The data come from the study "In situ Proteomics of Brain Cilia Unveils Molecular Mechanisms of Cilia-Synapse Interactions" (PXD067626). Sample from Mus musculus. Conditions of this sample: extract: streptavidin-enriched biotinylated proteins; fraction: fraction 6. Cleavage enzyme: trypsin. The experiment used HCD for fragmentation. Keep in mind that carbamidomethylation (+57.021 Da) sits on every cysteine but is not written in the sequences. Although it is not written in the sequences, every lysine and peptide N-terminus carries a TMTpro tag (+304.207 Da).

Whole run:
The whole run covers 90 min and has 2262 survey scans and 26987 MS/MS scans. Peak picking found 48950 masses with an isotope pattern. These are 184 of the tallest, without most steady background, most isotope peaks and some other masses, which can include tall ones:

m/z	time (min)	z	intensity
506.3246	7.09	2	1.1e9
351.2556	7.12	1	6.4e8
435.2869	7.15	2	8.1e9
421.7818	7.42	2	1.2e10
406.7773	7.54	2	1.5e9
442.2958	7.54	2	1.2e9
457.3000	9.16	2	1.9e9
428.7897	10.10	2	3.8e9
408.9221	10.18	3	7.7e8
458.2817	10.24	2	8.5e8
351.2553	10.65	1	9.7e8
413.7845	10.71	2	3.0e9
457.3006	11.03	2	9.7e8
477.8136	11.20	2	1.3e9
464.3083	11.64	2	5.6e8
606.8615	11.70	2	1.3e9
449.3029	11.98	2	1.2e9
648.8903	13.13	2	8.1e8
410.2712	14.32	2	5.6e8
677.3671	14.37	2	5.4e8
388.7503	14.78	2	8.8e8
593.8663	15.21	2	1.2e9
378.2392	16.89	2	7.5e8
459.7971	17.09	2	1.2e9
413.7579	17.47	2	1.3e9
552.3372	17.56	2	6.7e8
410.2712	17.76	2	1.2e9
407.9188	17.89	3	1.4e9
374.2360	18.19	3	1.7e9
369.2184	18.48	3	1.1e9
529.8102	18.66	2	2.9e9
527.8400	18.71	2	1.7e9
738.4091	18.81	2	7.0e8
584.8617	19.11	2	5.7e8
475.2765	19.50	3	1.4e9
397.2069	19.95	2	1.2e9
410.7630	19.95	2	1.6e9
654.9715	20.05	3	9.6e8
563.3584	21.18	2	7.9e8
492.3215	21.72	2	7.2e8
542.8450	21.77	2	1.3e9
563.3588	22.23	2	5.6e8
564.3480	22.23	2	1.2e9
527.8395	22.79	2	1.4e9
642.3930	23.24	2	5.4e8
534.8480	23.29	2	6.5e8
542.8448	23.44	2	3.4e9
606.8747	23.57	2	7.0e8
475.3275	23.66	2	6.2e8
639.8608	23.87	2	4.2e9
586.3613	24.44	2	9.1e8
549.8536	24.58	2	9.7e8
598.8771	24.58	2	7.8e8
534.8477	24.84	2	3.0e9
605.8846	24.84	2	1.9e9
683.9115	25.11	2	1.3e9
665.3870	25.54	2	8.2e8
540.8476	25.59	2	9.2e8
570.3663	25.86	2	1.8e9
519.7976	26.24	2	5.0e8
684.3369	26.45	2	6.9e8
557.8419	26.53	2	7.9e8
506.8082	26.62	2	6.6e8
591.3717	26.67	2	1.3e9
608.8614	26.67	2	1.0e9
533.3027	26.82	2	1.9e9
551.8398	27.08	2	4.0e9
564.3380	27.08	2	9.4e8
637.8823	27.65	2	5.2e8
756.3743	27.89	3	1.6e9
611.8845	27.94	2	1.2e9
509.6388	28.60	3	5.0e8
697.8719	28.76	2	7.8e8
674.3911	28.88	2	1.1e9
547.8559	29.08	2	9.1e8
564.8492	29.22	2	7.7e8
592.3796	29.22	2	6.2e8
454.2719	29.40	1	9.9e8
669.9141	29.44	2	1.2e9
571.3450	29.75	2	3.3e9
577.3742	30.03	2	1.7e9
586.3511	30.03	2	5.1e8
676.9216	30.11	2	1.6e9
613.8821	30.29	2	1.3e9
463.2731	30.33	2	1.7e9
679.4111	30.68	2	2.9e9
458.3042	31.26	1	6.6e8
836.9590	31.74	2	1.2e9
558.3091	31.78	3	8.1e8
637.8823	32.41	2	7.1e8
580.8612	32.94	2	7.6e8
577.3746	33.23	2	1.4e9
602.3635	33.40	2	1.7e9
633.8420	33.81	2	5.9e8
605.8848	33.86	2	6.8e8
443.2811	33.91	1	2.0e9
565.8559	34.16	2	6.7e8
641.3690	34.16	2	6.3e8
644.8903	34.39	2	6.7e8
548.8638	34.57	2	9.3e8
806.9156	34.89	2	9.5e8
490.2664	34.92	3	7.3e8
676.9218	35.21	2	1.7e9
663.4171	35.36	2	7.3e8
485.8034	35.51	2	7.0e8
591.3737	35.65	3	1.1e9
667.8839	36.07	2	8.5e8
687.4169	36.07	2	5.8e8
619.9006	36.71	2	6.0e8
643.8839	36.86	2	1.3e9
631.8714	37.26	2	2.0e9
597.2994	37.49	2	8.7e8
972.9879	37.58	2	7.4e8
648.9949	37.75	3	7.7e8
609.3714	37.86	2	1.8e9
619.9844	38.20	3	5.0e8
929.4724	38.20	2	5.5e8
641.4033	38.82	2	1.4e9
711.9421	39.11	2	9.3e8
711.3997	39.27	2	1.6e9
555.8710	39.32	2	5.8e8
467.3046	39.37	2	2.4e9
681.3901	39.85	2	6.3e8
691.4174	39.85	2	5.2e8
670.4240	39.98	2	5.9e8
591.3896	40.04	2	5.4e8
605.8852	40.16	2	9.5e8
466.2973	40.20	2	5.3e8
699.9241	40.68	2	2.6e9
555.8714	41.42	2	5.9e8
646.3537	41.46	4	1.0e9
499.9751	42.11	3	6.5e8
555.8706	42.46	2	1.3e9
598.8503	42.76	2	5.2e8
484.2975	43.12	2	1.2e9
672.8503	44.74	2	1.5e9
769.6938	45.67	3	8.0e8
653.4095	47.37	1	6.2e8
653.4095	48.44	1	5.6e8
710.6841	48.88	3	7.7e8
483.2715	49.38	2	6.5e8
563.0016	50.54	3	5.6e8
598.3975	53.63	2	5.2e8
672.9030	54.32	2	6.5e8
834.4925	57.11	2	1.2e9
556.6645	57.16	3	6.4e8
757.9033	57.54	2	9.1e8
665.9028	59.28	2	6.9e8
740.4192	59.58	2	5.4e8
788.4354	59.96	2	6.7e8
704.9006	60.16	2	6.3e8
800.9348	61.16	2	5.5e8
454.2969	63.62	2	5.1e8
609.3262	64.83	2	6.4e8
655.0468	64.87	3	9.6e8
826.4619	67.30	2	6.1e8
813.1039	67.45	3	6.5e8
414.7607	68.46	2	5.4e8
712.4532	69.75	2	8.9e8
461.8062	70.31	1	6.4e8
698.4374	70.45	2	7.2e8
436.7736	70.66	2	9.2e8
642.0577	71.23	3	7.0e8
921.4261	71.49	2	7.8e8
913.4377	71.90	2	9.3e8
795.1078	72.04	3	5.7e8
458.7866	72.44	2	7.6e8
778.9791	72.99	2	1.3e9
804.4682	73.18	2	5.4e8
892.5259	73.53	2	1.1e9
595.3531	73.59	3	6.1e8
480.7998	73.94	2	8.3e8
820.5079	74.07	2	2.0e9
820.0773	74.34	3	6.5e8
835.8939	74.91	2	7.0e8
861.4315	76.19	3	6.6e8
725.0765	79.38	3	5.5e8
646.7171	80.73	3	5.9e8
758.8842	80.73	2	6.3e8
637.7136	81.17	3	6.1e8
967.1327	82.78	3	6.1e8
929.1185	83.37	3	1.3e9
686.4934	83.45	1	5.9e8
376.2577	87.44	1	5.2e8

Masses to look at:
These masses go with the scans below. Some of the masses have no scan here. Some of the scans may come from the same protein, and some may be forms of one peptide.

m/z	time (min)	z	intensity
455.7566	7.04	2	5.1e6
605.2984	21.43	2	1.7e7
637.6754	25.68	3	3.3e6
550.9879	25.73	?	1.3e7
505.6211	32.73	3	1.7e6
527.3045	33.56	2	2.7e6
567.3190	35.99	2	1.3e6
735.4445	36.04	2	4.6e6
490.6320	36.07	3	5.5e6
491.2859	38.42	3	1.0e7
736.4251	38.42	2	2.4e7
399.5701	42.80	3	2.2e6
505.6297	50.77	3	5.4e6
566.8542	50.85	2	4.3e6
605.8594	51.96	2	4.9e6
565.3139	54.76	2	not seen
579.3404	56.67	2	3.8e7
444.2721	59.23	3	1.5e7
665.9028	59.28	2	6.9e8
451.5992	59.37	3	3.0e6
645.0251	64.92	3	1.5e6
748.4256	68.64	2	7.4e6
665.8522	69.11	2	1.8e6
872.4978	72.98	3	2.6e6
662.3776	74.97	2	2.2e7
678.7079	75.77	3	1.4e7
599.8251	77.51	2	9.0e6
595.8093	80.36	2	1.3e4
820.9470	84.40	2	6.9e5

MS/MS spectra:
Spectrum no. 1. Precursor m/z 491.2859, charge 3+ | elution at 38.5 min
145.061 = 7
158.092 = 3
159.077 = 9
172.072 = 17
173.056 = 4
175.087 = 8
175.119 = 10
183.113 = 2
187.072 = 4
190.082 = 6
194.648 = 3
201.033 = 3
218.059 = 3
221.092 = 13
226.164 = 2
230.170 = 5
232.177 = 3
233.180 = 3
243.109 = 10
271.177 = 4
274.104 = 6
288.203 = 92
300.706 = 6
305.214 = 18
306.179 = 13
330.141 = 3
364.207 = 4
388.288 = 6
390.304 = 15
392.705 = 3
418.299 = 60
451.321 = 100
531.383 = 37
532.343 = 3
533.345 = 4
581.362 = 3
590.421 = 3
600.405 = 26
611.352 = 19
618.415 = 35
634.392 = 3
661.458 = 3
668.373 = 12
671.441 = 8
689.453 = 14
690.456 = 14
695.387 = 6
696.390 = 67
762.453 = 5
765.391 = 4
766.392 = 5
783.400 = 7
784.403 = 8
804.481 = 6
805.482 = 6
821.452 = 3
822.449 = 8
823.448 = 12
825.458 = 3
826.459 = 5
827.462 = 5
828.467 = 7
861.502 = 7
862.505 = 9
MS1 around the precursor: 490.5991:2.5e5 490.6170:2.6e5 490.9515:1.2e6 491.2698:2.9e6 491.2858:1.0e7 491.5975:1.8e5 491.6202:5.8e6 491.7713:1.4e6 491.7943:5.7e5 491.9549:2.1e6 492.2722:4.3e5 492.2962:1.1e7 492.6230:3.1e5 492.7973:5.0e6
Matched peaks: 145.061 is int(N[Deamidated]G-CO), 159.077 is int(SA), 173.056 is int(N[Deamidated]G), 187.072 is int(AN[Deamidated]), 218.059 is int(GC), 226.164 is y1^2, 274.104 is int(SAN[Deamidated]), 305.214 is intact tag, 306.179 is y2^2, 390.304 is a1, 418.299 is b1, 451.321 is y1, 531.383 is b2, 590.421 is a3, 600.405 is b3-H2O, 611.352 is y2, 618.415 is b3, 661.458 is a4, 668.373 is y3, 671.441 is b4-H2O, 689.453 is b4, 765.391 is y4-H2O, 783.400 is y4, 804.481 is b5, 861.502 is b6
Call: IISAN[Deamidated]GCK (high)

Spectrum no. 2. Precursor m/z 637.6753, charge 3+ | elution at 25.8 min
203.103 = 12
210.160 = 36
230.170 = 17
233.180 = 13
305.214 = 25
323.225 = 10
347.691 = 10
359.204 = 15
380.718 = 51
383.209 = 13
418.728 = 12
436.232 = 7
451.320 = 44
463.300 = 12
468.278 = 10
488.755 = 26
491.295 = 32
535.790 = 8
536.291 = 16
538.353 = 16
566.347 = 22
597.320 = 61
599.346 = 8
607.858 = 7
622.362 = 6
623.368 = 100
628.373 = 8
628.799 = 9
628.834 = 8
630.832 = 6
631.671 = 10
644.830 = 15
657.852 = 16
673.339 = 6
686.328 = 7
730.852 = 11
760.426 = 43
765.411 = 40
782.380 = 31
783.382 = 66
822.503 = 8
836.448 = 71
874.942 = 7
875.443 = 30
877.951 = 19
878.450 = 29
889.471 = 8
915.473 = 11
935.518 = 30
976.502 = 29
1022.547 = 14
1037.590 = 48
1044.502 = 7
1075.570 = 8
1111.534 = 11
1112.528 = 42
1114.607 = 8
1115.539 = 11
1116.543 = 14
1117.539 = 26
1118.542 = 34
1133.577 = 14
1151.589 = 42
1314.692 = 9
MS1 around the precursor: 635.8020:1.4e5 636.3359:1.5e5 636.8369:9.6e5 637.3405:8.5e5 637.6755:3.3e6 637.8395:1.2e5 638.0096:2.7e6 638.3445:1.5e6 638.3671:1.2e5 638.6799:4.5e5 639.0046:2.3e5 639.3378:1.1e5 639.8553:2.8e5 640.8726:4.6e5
Matched peaks: 305.214 is intact tag, 380.718 is y4^2, 436.232 is y5-H2O^2, 451.320 is y1, 468.278 is b1, 488.755 is y6^2, 566.347 is y2, 597.320 is b2, 623.368 is y3, 631.671 is precursor-H2O^3, 644.830 is b9^2, 657.852 is y10^2, 673.339 is b10^2, 730.852 is b11^2, 760.426 is y4, 765.411 is b4, 836.448 is b5, 889.471 is y5, 935.518 is b6, 976.502 is y6, 1022.547 is b7, 1075.570 is y7, 1133.577 is b8-H2O, 1151.589 is b8, 1314.692 is y10
Call: YEPAAVSEHGDK (high)

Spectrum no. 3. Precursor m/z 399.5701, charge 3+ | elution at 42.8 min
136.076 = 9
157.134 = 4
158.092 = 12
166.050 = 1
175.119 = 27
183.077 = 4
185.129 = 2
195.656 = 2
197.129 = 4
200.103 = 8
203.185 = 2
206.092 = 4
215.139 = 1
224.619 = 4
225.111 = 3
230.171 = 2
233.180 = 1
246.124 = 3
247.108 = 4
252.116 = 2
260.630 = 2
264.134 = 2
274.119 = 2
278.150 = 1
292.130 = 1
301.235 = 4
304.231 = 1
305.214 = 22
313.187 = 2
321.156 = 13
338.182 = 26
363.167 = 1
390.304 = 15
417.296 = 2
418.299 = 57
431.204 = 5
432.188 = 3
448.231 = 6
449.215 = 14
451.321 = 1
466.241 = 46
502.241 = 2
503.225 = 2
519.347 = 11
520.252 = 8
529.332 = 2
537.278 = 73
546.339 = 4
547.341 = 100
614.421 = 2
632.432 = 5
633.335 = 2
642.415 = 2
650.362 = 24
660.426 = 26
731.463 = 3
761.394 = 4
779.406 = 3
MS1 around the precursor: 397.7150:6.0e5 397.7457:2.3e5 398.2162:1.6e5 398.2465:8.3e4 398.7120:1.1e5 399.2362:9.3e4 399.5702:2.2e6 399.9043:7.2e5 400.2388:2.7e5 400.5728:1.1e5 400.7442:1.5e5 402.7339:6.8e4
Matched peaks: 136.076 is immonium Y, 157.134 is int(LA-CO), 158.092 is y1-NH3, 175.119 is y1, 185.129 is int(LA), 200.103 is int(AQ), 225.111 is y3-NH3^2, 260.630 is y4-NH3^2, 264.134 is int(QY-CO), 292.130 is int(QY), 305.214 is intact tag, 313.187 is int(LAQ), 321.156 is y2-NH3, 338.182 is y2, 363.167 is int(AQY), 390.304 is a1, 418.299 is b1, 448.231 is y3-H2O, 449.215 is y3-NH3, 466.241 is y3, 519.347 is a2, 520.252 is y4-NH3, 529.332 is b2-H2O, 537.278 is y4, 547.341 is b2, 632.432 is a3, 633.335 is y5-NH3, 642.415 is b3-H2O, 650.362 is y5, 660.426 is b3, 731.463 is b4, 761.394 is y6-H2O, 779.406 is y6
Call: LELAQYR (high)

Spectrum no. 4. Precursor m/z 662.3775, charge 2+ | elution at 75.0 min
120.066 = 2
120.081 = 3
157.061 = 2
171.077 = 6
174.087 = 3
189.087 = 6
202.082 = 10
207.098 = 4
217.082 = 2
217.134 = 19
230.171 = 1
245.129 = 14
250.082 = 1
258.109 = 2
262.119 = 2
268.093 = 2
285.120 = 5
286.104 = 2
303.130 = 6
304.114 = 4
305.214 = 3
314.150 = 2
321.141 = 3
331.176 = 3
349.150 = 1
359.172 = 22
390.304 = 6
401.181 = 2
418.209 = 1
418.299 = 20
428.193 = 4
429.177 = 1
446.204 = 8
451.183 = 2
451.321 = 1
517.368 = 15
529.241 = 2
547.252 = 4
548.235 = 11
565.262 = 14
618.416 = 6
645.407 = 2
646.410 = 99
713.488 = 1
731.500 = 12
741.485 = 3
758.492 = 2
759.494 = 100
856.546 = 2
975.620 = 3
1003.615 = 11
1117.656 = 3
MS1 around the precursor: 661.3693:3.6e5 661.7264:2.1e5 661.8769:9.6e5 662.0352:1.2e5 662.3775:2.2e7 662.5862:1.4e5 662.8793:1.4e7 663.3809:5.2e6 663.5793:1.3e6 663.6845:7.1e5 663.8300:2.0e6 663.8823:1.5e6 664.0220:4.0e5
Matched peaks: 120.066 is y1, 120.081 is immonium F, 174.087 is int(NS-CO), 189.087 is y2-H2O, 202.082 is int(NS), 207.098 is y2, 217.134 is int(PF-CO), 245.129 is int(PF), 262.119 is int(FN), 303.130 is y3-H2O, 304.114 is y3-NH3, 305.214 is intact tag, 321.141 is y3, 349.150 is int(FNS), 359.172 is int(PFN), 390.304 is a1, 418.299 is b1, 446.204 is int(PFNS), 451.183 is y4-NH3, 517.368 is b2, 547.252 is y5-H2O, 548.235 is y5-NH3, 565.262 is y5, 618.416 is a3, 646.410 is b3, 731.500 is a4, 741.485 is b4-H2O, 759.494 is b4, 856.546 is b5, 975.620 is a6, 1003.615 is b6, 1117.656 is b7
Call: IVEIPFNST (high)

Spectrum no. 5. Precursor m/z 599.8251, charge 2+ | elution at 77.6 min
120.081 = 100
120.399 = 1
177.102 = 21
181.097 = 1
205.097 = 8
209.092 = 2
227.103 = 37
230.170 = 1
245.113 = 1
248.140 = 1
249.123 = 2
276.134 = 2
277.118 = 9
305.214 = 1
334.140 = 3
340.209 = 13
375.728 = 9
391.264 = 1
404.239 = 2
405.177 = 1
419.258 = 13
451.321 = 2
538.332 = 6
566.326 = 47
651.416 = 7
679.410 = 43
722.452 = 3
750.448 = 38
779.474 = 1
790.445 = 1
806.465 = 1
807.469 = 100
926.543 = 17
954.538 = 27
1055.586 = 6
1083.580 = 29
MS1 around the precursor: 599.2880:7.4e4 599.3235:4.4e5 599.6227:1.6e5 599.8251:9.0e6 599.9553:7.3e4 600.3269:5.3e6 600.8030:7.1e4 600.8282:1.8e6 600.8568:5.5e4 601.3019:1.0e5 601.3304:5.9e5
Matched peaks: 120.081 is immonium F, 177.102 is int(GF-CO), 205.097 is int(GF), 227.103 is y2-H2O, 245.113 is y2, 249.123 is int(FE-CO), 276.134 is int(AGF), 277.118 is int(FE), 305.214 is intact tag, 334.140 is int(GFE), 391.264 is a1, 405.177 is int(AGFE), 419.258 is b1, 538.332 is a2, 566.326 is b2, 651.416 is a3, 679.410 is b3, 722.452 is a4, 750.448 is b4, 779.474 is a5, 790.445 is b5-NH3, 807.469 is b5, 926.543 is a6, 954.538 is b6, 1055.586 is a7, 1083.580 is b7
Call: NFLAGFEP (high)

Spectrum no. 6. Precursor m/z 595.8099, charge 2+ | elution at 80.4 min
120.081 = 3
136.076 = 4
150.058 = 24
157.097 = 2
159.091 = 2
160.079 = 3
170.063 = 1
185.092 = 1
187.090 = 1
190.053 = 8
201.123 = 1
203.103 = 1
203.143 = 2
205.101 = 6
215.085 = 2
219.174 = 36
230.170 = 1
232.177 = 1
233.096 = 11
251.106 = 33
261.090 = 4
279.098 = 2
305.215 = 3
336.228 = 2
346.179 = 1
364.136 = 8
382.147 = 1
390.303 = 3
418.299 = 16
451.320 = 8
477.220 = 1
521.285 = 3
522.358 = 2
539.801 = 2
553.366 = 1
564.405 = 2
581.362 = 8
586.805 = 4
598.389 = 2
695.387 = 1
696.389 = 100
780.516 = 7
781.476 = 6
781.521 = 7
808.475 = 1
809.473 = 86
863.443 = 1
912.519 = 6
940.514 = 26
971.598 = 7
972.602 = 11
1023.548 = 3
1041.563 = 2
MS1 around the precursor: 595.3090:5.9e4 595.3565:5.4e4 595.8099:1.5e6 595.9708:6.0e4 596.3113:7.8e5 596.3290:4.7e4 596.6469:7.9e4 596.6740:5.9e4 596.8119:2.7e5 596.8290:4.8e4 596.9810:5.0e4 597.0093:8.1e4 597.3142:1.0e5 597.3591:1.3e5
Matched peaks: 136.076 is immonium Y, 150.058 is y1, 233.096 is y2-H2O, 251.106 is y2, 279.098 is int(YD), 305.215 is intact tag, 346.179 is int(LMT), 364.136 is y3-H2O, 382.147 is y3, 390.303 is a1, 418.299 is b1, 477.220 is y4-H2O, 553.366 is a2, 581.362 is b2, 586.805 is precursor-H2O^2, 696.389 is b3, 781.476 is a4, 809.473 is b4, 912.519 is a5, 940.514 is b5, 1023.548 is b6-H2O, 1041.563 is b6
Call: LYDLMTM (high)

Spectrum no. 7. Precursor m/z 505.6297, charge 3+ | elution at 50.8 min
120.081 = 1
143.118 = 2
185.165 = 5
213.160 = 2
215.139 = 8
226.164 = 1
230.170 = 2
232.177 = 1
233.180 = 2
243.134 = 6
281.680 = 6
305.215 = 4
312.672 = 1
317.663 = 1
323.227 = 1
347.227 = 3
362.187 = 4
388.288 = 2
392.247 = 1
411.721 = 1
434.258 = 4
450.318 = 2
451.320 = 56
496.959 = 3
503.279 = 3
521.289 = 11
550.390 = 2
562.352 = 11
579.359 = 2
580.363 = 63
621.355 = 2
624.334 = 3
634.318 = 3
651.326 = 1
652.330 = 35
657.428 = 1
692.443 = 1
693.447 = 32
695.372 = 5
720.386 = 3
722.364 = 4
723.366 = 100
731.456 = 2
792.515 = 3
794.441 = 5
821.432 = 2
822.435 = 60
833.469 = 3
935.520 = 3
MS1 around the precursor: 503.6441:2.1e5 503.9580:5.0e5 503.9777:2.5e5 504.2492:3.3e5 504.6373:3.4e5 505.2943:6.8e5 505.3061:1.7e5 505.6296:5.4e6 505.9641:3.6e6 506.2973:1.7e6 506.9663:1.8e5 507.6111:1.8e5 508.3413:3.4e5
Matched peaks: 185.165 is int(VL-CO), 213.160 is int(VL), 215.139 is int(LE-CO), 226.164 is y1^2, 243.134 is int(LE), 281.680 is y2-H2O^2, 305.215 is intact tag, 347.227 is y3^2, 434.258 is b1, 451.320 is y1, 503.279 is b2-H2O, 521.289 is b2, 562.352 is y2-H2O, 580.363 is y2, 624.334 is a3, 634.318 is b3-H2O, 652.330 is b3, 693.447 is y3, 695.372 is a4, 723.366 is b4, 792.515 is y4, 794.441 is a5, 822.435 is b5, 935.520 is b6
Call: ESMAVLEK (high)

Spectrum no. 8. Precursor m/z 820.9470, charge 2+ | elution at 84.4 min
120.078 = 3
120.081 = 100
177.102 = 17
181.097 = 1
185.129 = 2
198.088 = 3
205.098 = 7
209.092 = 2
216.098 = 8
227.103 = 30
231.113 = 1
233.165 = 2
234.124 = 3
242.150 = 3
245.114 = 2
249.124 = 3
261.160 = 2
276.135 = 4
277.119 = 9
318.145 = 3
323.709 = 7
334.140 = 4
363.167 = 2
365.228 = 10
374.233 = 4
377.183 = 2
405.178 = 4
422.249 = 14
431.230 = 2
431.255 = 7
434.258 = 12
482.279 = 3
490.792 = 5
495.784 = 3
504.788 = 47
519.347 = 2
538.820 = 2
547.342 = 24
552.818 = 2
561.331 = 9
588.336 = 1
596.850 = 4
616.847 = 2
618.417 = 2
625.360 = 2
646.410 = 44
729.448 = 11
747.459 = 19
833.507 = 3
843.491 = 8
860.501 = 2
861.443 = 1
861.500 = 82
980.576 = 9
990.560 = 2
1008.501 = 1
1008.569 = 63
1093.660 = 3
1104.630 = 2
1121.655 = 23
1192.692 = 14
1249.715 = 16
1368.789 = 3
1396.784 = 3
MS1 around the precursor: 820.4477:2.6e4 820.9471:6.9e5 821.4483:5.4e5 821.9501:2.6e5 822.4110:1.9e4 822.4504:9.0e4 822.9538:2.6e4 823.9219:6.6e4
Against scan 5, this peptide measures about 442.24 Da heavier. Recurring here: scan 5's y2. Moved by the same mass: that scan's b1 to 861.500 (b5 here), b2 to 1008.569 (b6 here), b3 to 1121.655 (b7 here), b4 to 1192.692 (b8 here), b5 to 1249.715 (b9 here).
Matched peaks: 120.081 is immonium F, 177.102 is int(GF-CO), 185.129 is int(LA), 198.088 is int(TN-H2O), 205.098 is int(GF), 216.098 is int(TN), 227.103 is y2-H2O, 233.165 is int(FL-CO), 242.150 is int(LAG), 245.114 is y2, 249.124 is int(FE-CO), 261.160 is int(FL), 276.135 is int(AGF), 277.119 is int(FE), 334.140 is int(GFE), 363.167 is int(TNF), 405.178 is int(AGFE), 434.258 is b1, 519.347 is a2, 547.342 is b2, 618.417 is a3, 646.410 is b3, 729.448 is b4-H2O, 747.459 is b4, 833.507 is a5, 843.491 is b5-H2O, 861.500 is b5, 980.576 is a6, 990.560 is b6-H2O, 1008.569 is b6, 1093.660 is a7, 1104.630 is b7-NH3, 1121.655 is b7, 1192.692 is b8, 1249.715 is b9, 1368.789 is a10, 1396.784 is b10
Call: EIVTNFLAGFEP (high)

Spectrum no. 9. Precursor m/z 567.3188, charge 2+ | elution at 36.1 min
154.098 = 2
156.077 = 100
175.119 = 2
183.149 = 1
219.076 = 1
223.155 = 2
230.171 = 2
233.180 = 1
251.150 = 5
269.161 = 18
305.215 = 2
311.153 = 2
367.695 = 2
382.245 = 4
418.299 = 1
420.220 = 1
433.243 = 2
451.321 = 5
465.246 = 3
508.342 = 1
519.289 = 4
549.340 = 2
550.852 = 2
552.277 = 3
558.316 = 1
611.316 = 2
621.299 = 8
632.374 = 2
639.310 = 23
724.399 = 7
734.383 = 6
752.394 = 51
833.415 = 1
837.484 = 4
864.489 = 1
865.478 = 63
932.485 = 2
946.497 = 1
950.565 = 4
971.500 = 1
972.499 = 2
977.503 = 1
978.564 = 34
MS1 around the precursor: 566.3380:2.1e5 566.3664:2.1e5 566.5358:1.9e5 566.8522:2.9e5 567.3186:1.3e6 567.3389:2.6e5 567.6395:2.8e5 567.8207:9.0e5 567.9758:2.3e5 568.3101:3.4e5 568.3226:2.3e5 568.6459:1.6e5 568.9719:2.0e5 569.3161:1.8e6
Matched peaks: 156.077 is y1, 251.150 is y2-H2O, 269.161 is y2, 305.215 is intact tag, 382.245 is y3, 465.246 is b1, 552.277 is b2, 558.316 is precursor-H2O^2, 611.316 is a3, 621.299 is b3-H2O, 639.310 is b3, 724.399 is a4, 734.383 is b4-H2O, 752.394 is b4, 837.484 is a5, 865.478 is b5, 950.565 is a6, 978.564 is b6
Call: CSSILLH (high)

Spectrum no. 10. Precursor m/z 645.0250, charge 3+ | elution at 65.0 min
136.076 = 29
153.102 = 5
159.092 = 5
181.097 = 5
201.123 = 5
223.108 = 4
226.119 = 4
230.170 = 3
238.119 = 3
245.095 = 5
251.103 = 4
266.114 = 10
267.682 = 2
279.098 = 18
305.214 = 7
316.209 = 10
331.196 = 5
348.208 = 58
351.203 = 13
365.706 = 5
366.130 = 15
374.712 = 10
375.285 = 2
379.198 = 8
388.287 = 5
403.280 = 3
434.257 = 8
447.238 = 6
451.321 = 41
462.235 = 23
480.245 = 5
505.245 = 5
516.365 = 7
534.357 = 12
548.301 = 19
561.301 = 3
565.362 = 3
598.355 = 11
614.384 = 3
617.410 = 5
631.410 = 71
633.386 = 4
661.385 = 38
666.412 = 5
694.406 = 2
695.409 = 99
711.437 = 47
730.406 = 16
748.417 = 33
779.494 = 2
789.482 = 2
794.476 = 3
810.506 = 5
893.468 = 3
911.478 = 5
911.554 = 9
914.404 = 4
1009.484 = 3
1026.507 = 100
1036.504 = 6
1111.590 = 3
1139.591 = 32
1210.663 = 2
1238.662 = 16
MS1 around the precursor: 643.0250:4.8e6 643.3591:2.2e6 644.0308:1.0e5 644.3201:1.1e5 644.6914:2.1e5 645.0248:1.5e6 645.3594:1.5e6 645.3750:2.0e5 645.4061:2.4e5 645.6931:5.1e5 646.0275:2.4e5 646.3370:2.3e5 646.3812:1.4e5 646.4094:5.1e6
Matched peaks: 136.076 is immonium Y, 201.123 is int(LS), 223.108 is int(SY-CO), 245.095 is int(PM[Oxidation]), 251.103 is int(SY), 279.098 is int(YD), 305.214 is intact tag, 316.209 is y3-CH4SO^2, 348.208 is y3^2, 366.130 is int(SYD), 434.257 is b1, 451.321 is y1, 534.357 is y2-CH4SO, 548.301 is b2, 598.355 is y2, 631.410 is y3-CH4SO, 633.386 is a3, 661.385 is b3, 695.409 is y3, 730.406 is b4-H2O, 748.417 is b4, 794.476 is y4, 893.468 is b5-H2O, 911.478 is b5, 1009.484 is b6-NH3, 1026.507 is b6, 1111.590 is a7, 1139.591 is b7, 1210.663 is a8, 1238.662 is b8
Call: ENLSYDLVPM[Oxidation]K (high)

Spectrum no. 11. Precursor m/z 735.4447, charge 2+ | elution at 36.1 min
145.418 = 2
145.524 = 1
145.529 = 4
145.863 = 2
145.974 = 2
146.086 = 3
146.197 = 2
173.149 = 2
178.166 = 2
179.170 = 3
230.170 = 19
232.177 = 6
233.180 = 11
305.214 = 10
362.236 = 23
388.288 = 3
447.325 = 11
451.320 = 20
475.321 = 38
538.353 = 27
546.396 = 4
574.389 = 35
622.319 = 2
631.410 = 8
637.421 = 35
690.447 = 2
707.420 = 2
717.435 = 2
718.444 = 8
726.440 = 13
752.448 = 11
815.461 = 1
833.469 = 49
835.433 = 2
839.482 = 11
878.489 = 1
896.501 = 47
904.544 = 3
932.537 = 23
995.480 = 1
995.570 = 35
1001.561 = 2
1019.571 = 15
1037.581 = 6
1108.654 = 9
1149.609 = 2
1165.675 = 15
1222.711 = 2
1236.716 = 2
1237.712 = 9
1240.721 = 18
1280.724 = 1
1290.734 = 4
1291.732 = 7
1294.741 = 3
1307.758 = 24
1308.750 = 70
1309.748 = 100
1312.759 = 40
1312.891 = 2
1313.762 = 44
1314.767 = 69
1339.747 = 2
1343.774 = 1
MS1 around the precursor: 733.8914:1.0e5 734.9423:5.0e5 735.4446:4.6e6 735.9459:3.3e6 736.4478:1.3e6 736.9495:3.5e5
Matched peaks: 305.214 is intact tag, 362.236 is b1, 447.325 is a2, 451.320 is y1, 475.321 is b2, 538.353 is y2, 546.396 is a3, 574.389 is b3, 631.410 is b4, 637.421 is y3, 690.447 is a5, 718.444 is b5, 726.440 is precursor-H2O^2, 752.448 is y4, 815.461 is b6-H2O, 833.469 is b6, 839.482 is y5, 878.489 is y6-H2O, 896.501 is y6, 904.544 is a7, 932.537 is b7, 995.570 is y7, 1001.561 is b8-H2O, 1019.571 is b8, 1108.654 is y8
Call: GIVGSDVSK (high)

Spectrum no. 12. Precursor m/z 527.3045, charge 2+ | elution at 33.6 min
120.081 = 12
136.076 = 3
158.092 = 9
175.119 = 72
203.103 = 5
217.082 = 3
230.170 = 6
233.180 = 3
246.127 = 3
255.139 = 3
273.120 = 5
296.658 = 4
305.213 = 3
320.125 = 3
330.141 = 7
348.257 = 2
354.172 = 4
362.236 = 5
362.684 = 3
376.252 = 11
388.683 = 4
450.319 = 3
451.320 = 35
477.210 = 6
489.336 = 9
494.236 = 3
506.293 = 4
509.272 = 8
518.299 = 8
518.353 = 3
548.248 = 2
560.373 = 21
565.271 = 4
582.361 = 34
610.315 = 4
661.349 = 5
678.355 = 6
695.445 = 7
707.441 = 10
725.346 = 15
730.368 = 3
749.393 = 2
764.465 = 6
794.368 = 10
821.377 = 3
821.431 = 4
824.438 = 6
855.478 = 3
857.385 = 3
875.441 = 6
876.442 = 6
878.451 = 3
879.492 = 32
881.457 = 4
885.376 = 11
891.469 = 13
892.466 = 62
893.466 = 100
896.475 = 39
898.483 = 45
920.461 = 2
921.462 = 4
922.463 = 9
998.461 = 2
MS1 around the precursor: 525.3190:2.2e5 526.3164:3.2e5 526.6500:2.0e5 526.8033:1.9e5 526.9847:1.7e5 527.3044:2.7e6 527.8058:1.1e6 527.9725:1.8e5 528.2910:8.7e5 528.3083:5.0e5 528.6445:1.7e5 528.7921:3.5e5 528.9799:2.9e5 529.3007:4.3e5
Matched peaks: 120.081 is immonium F, 158.092 is y1-NH3, 175.119 is y1, 273.120 is y2-NH3, 305.213 is intact tag, 320.125 is int(FGD), 330.141 is y3-NH3, 348.257 is a1, 376.252 is b1, 477.210 is y4-NH3, 489.336 is b2, 494.236 is y4, 518.299 is precursor-H2O^2, 548.248 is y5-NH3, 560.373 is b3, 565.271 is y5, 678.355 is y6, 707.441 is b4, 764.465 is b5, 879.492 is b6
Call: ALAFGDR (high)

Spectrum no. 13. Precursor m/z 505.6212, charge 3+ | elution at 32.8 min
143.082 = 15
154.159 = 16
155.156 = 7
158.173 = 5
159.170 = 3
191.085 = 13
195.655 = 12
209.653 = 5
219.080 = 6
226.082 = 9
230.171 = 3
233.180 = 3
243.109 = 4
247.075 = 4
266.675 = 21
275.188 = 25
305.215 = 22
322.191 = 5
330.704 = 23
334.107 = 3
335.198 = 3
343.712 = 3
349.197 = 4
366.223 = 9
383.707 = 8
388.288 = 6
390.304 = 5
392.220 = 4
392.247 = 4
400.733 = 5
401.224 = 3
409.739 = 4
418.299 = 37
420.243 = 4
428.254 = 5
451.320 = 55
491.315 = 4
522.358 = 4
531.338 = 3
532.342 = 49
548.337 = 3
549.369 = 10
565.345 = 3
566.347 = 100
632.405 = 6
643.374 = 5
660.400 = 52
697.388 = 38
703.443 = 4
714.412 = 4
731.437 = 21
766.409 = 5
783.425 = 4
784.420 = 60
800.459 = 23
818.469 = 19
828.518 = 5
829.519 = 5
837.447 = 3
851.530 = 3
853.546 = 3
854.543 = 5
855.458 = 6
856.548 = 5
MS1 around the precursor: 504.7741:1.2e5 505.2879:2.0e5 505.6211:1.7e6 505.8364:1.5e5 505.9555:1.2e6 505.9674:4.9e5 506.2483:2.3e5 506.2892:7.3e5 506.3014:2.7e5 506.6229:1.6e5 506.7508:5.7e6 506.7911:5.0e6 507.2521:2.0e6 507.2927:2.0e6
Matched peaks: 191.085 is int(SM-CO), 219.080 is int(SM), 243.109 is int(NQ), 247.075 is int(MD), 305.215 is intact tag, 334.107 is int(SMD), 349.197 is y3^2, 383.707 is y4-H2O^2, 390.304 is a1, 418.299 is b1, 451.320 is y1, 532.342 is b2, 548.337 is y2-H2O, 566.347 is y2, 632.405 is a3, 643.374 is b3-NH3, 660.400 is b3, 697.388 is y3, 703.443 is a4, 714.412 is b4-NH3, 731.437 is b4, 766.409 is y4-H2O, 784.420 is y4, 800.459 is b5-H2O, 818.469 is b5, 837.447 is y5-H2O, 855.458 is y5
Call: LNQASMDK (high)

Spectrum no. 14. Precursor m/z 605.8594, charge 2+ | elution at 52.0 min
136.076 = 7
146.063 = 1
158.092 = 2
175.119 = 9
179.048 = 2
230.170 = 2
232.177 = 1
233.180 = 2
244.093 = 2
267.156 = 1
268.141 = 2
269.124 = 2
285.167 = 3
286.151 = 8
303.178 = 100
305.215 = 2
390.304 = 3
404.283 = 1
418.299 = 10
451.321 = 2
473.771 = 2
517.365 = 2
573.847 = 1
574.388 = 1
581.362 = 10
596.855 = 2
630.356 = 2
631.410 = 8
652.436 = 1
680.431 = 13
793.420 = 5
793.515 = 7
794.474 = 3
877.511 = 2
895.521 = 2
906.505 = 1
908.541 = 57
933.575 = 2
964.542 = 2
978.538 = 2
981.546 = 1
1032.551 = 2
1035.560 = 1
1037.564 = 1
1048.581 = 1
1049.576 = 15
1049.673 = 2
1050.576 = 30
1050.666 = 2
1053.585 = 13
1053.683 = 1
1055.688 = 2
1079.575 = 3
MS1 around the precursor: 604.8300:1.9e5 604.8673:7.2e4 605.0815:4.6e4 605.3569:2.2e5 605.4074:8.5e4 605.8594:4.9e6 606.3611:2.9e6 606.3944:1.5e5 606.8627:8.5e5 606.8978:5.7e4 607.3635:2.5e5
Matched peaks: 136.076 is immonium Y, 158.092 is y1-NH3, 175.119 is y1, 244.093 is int(DQ), 285.167 is y2-H2O, 286.151 is y2-NH3, 303.178 is y2, 305.215 is intact tag, 390.304 is a1, 418.299 is b1, 581.362 is b2, 596.855 is precursor-H2O^2, 630.356 is y5, 652.436 is a3, 680.431 is b3, 793.420 is y6, 793.515 is b4, 908.541 is b5
Call: LYVLDQR (high)

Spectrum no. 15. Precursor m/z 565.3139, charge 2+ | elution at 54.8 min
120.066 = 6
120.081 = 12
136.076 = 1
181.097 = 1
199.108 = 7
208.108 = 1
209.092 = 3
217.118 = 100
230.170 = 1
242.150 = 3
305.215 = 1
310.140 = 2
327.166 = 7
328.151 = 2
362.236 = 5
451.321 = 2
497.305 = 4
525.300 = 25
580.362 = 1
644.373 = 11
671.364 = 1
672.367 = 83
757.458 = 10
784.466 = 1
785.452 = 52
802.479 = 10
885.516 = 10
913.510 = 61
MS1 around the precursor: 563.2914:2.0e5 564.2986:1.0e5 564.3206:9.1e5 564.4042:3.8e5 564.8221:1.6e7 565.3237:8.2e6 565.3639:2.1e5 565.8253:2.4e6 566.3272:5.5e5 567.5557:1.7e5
Matched peaks: 120.066 is y1, 120.081 is immonium F, 136.076 is immonium Y, 199.108 is y2-H2O, 217.118 is y2, 242.150 is int(IQ), 305.215 is intact tag, 327.166 is y3-H2O, 328.151 is y3-NH3, 362.236 is b1, 497.305 is a2, 525.300 is b2, 644.373 is a3, 672.367 is b3, 757.458 is a4, 785.452 is b4, 885.516 is a5, 913.510 is b5
Call: GYFIQPT (high)

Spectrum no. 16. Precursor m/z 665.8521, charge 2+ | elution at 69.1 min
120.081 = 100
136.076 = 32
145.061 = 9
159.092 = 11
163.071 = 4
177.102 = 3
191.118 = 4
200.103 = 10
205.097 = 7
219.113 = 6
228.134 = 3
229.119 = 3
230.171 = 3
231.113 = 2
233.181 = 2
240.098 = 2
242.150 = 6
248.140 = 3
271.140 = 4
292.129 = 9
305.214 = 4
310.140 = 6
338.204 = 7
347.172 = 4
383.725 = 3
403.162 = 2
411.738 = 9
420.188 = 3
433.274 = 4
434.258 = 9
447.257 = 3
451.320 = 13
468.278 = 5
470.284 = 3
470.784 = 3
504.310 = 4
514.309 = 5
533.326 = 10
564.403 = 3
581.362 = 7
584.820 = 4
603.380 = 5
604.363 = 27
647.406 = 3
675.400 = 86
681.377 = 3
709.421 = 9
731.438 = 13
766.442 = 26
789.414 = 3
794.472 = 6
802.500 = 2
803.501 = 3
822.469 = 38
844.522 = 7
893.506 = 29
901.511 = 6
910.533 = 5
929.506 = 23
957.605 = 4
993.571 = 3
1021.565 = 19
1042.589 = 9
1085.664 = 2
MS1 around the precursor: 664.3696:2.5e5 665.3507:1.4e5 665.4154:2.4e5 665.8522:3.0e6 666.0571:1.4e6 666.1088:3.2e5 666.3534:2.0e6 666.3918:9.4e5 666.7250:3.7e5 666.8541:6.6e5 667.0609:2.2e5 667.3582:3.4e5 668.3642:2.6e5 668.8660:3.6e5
Matched peaks: 120.081 is immonium F, 145.061 is y2-H2O, 163.071 is y2, 177.102 is int(FG-CO), 191.118 is int(AF-CO), 200.103 is int(AQ), 205.097 is int(FG), 219.113 is int(AF), 242.150 is int(VAA), 292.129 is y3-H2O, 305.214 is intact tag, 310.140 is y3, 347.172 is int(FAQ), 420.188 is y4-H2O, 434.258 is b1, 533.326 is b2, 604.363 is b3, 647.406 is a4, 675.400 is b4, 794.472 is a5, 822.469 is b5, 893.506 is b6, 993.571 is a7, 1021.565 is b7
Call: EVAAFAQFGS (high)

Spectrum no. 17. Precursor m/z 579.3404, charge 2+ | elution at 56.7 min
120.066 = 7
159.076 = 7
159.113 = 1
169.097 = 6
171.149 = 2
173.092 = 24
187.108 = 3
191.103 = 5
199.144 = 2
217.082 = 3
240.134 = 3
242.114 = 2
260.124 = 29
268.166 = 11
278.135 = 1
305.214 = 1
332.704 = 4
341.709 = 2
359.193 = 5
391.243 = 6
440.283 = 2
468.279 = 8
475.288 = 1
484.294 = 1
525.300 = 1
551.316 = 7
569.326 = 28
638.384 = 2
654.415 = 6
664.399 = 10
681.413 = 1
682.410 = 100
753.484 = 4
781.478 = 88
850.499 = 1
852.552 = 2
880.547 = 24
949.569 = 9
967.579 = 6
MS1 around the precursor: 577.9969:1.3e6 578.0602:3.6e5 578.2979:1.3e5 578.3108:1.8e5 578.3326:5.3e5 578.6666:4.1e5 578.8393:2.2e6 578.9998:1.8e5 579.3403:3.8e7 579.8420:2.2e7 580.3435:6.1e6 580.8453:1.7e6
Matched peaks: 120.066 is y1, 159.076 is int(SA), 159.113 is int(VS-CO), 169.097 is int(VS-H2O), 171.149 is int(VV-CO), 173.092 is y2-H2O, 187.108 is int(VS), 191.103 is y2, 199.144 is int(VV), 260.124 is y3-H2O, 278.135 is y3, 305.214 is intact tag, 359.193 is y4-H2O, 440.283 is a1, 468.279 is b1, 551.316 is b2-H2O, 569.326 is b2, 654.415 is a3, 664.399 is b3-H2O, 682.410 is b3, 753.484 is a4, 781.478 is b4, 852.552 is a5, 880.547 is b5, 949.569 is b6-H2O, 967.579 is b6
Call: YTIVVSAT (high)

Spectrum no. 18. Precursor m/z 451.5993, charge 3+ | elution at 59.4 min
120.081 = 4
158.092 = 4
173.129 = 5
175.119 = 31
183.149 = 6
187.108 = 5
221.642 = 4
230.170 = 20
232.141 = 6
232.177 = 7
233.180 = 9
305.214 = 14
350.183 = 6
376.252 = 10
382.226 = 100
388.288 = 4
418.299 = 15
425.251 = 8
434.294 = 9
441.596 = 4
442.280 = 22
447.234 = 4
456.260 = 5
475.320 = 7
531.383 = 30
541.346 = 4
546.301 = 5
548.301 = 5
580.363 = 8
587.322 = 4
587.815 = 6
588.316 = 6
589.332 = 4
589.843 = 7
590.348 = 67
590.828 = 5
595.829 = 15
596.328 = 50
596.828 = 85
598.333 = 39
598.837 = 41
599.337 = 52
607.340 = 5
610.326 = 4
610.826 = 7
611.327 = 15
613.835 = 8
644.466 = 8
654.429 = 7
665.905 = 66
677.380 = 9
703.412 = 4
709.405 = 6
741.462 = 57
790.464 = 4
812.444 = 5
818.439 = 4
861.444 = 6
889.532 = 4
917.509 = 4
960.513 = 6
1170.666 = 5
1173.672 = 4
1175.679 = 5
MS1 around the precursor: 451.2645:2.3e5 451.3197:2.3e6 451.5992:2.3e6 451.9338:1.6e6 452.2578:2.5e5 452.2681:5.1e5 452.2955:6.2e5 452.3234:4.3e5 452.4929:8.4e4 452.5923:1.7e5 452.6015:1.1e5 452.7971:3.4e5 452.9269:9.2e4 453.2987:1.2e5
Matched peaks: 158.092 is y1-NH3, 175.119 is y1, 221.642 is y4^2, 232.141 is y2, 305.214 is intact tag, 376.252 is b1, 425.251 is y4-NH3, 442.280 is y4, 475.320 is b2, 541.346 is y5, 654.429 is y6, 741.462 is y7, 812.444 is b5, 861.444 is y8-NH3, 960.513 is y9-NH3
Call: AVDSLVPIGR with a sodium ion in place of a proton (+21.982 Da) (unlocalised) (fairly high)

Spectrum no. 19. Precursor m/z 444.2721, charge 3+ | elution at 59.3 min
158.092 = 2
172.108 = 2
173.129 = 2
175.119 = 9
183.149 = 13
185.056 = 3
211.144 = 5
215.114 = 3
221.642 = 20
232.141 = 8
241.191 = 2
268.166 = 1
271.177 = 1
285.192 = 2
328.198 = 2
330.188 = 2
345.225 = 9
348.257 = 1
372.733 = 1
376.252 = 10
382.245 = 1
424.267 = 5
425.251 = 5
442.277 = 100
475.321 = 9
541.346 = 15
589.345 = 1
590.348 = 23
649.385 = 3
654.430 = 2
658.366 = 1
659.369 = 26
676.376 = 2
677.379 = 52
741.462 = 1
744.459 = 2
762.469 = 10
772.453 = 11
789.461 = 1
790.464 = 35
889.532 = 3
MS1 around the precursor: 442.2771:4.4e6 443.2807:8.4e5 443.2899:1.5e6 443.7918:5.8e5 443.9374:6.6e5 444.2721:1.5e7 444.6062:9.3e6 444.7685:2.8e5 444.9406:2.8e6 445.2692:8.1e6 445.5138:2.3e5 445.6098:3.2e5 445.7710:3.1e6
Compared with scan 18, the neutral mass is about 21.98 Da lighter. Shared peaks include scan 18's b2, y1, y2, y4, y4^2, y5, y6 and y7. Shifted by that mass: scan 18's b5 to 790.464.
Matched peaks: 158.092 is y1-NH3, 175.119 is y1, 183.149 is int(PI-CO), 211.144 is int(PI), 215.114 is y2-NH3, 221.642 is y4^2, 232.141 is y2, 268.166 is int(PIG), 271.177 is y5^2, 328.198 is y3-NH3, 345.225 is y3, 348.257 is a1, 376.252 is b1, 424.267 is y4-H2O, 425.251 is y4-NH3, 442.277 is y4, 475.321 is b2, 541.346 is y5, 590.348 is b3, 649.385 is a4, 654.430 is y6, 659.369 is b4-H2O, 677.379 is b4, 741.462 is y7, 762.469 is a5, 772.453 is b5-H2O, 790.464 is b5, 889.532 is b6
Call: AVDSLVPIGR (high)

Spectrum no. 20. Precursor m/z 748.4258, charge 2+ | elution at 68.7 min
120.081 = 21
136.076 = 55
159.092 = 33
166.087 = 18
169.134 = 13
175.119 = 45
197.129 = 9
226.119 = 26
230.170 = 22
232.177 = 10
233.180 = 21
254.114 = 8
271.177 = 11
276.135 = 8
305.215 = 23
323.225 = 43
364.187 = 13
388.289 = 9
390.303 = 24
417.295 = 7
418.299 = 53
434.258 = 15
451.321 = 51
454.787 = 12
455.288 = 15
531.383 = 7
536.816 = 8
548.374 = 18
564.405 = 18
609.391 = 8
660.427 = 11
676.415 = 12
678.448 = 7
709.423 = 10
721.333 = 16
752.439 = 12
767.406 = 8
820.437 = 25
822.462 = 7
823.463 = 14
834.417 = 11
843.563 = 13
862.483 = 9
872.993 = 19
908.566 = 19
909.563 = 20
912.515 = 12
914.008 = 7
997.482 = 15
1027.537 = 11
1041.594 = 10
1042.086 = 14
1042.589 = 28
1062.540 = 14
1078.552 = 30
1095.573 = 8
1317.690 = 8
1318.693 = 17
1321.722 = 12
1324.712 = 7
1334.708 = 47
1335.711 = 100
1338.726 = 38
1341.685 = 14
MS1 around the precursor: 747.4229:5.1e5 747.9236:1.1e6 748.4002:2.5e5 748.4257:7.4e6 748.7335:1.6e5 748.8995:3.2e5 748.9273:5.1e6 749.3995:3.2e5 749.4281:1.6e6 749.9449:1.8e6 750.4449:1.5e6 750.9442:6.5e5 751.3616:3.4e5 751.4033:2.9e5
Matched peaks: 120.081 is immonium F, 175.119 is y1, 271.177 is y2-NH3, 305.215 is intact tag, 390.303 is a1, 418.299 is b1, 676.415 is y5, 820.437 is b5, 862.483 is y7, 1078.552 is y9, 1095.573 is b7, 1321.722 is b9
Call: LSEGEFQLIR (high)

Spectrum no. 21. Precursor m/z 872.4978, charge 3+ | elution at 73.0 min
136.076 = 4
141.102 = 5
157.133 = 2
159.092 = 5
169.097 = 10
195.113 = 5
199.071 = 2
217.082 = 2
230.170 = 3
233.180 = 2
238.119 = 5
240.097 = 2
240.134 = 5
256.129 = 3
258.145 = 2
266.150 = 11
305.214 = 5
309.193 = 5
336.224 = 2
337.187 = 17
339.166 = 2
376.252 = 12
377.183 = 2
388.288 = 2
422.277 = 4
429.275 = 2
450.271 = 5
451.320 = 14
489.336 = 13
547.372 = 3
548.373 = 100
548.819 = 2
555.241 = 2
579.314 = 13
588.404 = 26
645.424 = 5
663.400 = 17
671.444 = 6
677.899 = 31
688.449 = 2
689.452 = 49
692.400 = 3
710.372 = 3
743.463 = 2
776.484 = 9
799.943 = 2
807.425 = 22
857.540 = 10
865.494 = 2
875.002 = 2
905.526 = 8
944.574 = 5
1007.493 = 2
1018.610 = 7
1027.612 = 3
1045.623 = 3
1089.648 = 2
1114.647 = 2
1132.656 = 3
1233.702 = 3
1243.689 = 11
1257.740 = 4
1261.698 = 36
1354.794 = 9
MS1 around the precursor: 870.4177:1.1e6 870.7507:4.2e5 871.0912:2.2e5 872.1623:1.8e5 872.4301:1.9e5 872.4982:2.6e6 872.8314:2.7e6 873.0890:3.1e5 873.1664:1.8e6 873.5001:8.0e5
Matched peaks: 141.102 is int(PA-CO), 169.097 is int(PA), 195.113 is int(PP), 199.071 is int(SE-H2O), 217.082 is int(SE), 238.119 is int(PAS-H2O), 240.134 is int(PAA), 256.129 is int(PAS), 266.150 is int(PPA), 305.214 is intact tag, 337.187 is int(PPAA), 376.252 is b1, 450.271 is int(PPAAL), 451.320 is y1, 489.336 is b2, 548.373 is y2, 579.314 is int(PPAALE), 588.404 is b3, 663.400 is y3, 671.444 is b4-H2O, 677.899 is y10^2, 689.452 is b4, 776.484 is y4, 857.540 is b6, 905.526 is y5, 944.574 is b7, 1018.610 is y6, 1027.612 is b8-H2O, 1045.623 is b8, 1089.648 is y7, 1114.647 is b9-H2O, 1132.656 is b9, 1233.702 is a10, 1243.689 is b10-H2O, 1257.740 is y9, 1261.698 is b10, 1354.794 is y10
Call: ALVTPASTSEPPAALELDPK (high)

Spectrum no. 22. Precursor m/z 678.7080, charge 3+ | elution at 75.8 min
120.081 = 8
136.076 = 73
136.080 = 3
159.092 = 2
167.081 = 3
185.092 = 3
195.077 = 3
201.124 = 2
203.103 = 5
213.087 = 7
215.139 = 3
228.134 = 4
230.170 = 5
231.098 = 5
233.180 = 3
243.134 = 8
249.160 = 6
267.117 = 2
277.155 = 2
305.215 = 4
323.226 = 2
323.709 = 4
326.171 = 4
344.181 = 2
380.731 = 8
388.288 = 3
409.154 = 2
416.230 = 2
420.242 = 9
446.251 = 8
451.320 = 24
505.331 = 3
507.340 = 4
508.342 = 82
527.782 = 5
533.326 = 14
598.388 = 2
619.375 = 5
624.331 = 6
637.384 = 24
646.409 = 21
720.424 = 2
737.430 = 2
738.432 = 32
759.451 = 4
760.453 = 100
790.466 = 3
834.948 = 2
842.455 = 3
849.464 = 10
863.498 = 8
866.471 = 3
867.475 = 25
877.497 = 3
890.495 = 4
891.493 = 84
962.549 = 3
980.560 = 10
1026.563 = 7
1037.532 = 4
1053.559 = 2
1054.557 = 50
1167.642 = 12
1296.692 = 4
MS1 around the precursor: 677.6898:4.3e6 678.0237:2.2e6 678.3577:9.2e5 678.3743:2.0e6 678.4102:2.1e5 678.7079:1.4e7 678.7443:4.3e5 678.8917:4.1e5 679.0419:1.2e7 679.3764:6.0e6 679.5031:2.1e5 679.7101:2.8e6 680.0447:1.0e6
Matched peaks: 136.076 is immonium Y, 203.103 is int(ET-CO), 213.087 is int(ET-H2O), 215.139 is int(IE-CO), 228.134 is int(LN), 231.098 is int(ET), 243.134 is int(IE), 249.160 is int(YI-CO), 277.155 is int(YI), 305.215 is intact tag, 326.171 is int(IET-H2O), 344.181 is int(IET), 409.154 is int(NMY), 420.242 is b1, 451.320 is y1, 505.331 is a2, 508.342 is y2, 533.326 is b2, 619.375 is y3-H2O, 637.384 is y3, 646.409 is b3, 720.424 is y4-H2O, 738.432 is y4, 760.453 is b4, 849.464 is y5-H2O, 863.498 is a5, 867.475 is y5, 891.493 is b5, 962.549 is y6-H2O, 980.560 is y6, 1026.563 is a6, 1037.532 is b6-NH3, 1054.557 is b6, 1167.642 is b7, 1296.692 is b8
Call: DLLNMYIETEGK (high)

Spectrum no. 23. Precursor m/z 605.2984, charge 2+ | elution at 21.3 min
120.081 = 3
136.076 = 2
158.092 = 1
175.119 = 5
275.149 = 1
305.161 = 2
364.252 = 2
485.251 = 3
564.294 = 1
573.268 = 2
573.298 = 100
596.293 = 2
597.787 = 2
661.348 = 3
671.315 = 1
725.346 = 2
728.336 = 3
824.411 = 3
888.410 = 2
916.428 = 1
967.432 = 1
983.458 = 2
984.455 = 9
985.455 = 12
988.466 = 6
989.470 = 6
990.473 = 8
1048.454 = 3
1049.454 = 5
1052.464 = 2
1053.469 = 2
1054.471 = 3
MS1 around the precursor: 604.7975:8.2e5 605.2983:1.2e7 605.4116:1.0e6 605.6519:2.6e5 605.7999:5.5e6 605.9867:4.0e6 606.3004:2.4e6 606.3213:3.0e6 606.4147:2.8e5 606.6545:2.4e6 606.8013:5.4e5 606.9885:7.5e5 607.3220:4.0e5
Matched peaks: 120.081 is immonium F, 136.076 is immonium Y, 158.092 is y1-NH3, 175.119 is y1, 305.161 is y2-NH3, 364.252 is a1, 485.251 is y3, 573.298 is precursor-CH4SO^2, 661.348 is b4-CH4SO, 671.315 is y5, 725.346 is b4, 824.411 is b5-CH4SO, 888.410 is b5
Call: SM[Oxidation]GEYFR (fairly high)

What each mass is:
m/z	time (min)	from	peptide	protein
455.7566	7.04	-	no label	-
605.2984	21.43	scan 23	SM[Oxidation]GEYFR	Atp5f1a
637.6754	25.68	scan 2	YEPAAVSEHGDK	Atp1a1
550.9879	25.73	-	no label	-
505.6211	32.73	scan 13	LNQASMDK	Oscp1
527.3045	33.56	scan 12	ALAFGDR	Acsf3
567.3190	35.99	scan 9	CSSILLH	Atp1a1
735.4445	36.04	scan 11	GIVGSDVSK	Atp1a1
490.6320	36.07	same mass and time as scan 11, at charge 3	GIVGSDVSK	Atp1a1
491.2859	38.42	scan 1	IISAN[Deamidated]GCK	Atp1a1
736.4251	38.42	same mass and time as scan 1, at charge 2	IISAN[Deamidated]GCK	Atp1a1
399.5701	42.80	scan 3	LELAQYR	Atp5f1a
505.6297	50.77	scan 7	ESMAVLEK	Cab39
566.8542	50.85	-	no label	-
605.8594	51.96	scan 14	LYVLDQR	Oscp1
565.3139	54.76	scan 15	GYFIQPT	Aldh2
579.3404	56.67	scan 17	YTIVVSAT	Atp5f1a
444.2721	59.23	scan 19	AVDSLVPIGR	Atp5f1a
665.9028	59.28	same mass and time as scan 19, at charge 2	AVDSLVPIGR	Atp5f1a
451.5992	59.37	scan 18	AVDSLVPIGR + a sodium ion in place of a proton (+21.982 Da) (site open)	Atp5f1a
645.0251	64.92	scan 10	ENLSYDLVPM[Oxidation]K	Hsph1
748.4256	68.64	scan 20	LSEGEFQLIR	Oscp1
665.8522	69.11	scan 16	EVAAFAQFGS	Atp5f1a
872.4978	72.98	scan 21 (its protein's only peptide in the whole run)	ALVTPASTSEPPAALELDPK	Reep6 (rests on one peptide)
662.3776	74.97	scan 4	IVEIPFNST	Atp1a1
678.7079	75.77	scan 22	DLLNMYIETEGK	Hsph1
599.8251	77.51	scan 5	NFLAGFEP	Atp5f1a
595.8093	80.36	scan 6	LYDLMTM	Oscp1
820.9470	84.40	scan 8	EIVTNFLAGFEP	Atp5f1a

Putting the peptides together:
- Scans 1, 2, 4, 9 and 11: 5 peptides of Sodium/potassium-transporting ATPase subunit alpha-1 (Atp1a1, Q8VDN2). These scans cover residues 10-21, 205-212, 477-485, 518-524 and 735-743 of its 1023 residues.
- Scans 3, 5, 8, 16, 17, 18, 19 and 23: 7 peptides of ATP synthase F(1) complex subunit alpha, mitochondrial (Atp5f1a, Q03265). These scans cover residues 195-204, 271-278, 295-301, 435-451 and 542-553 of its 553 residues.
- Scans 6, 13, 14 and 20: 4 peptides of Protein OSCP1 (Oscp1, Q8BHW2). These scans cover residues 18-24, 82-96 and 150-159 of its 379 residues.
- Scans 10 and 22: 2 peptides of Heat shock protein 105 kDa (Hsph1, Q61699). These scans cover residues 85-95 and 610-621 of its 858 residues.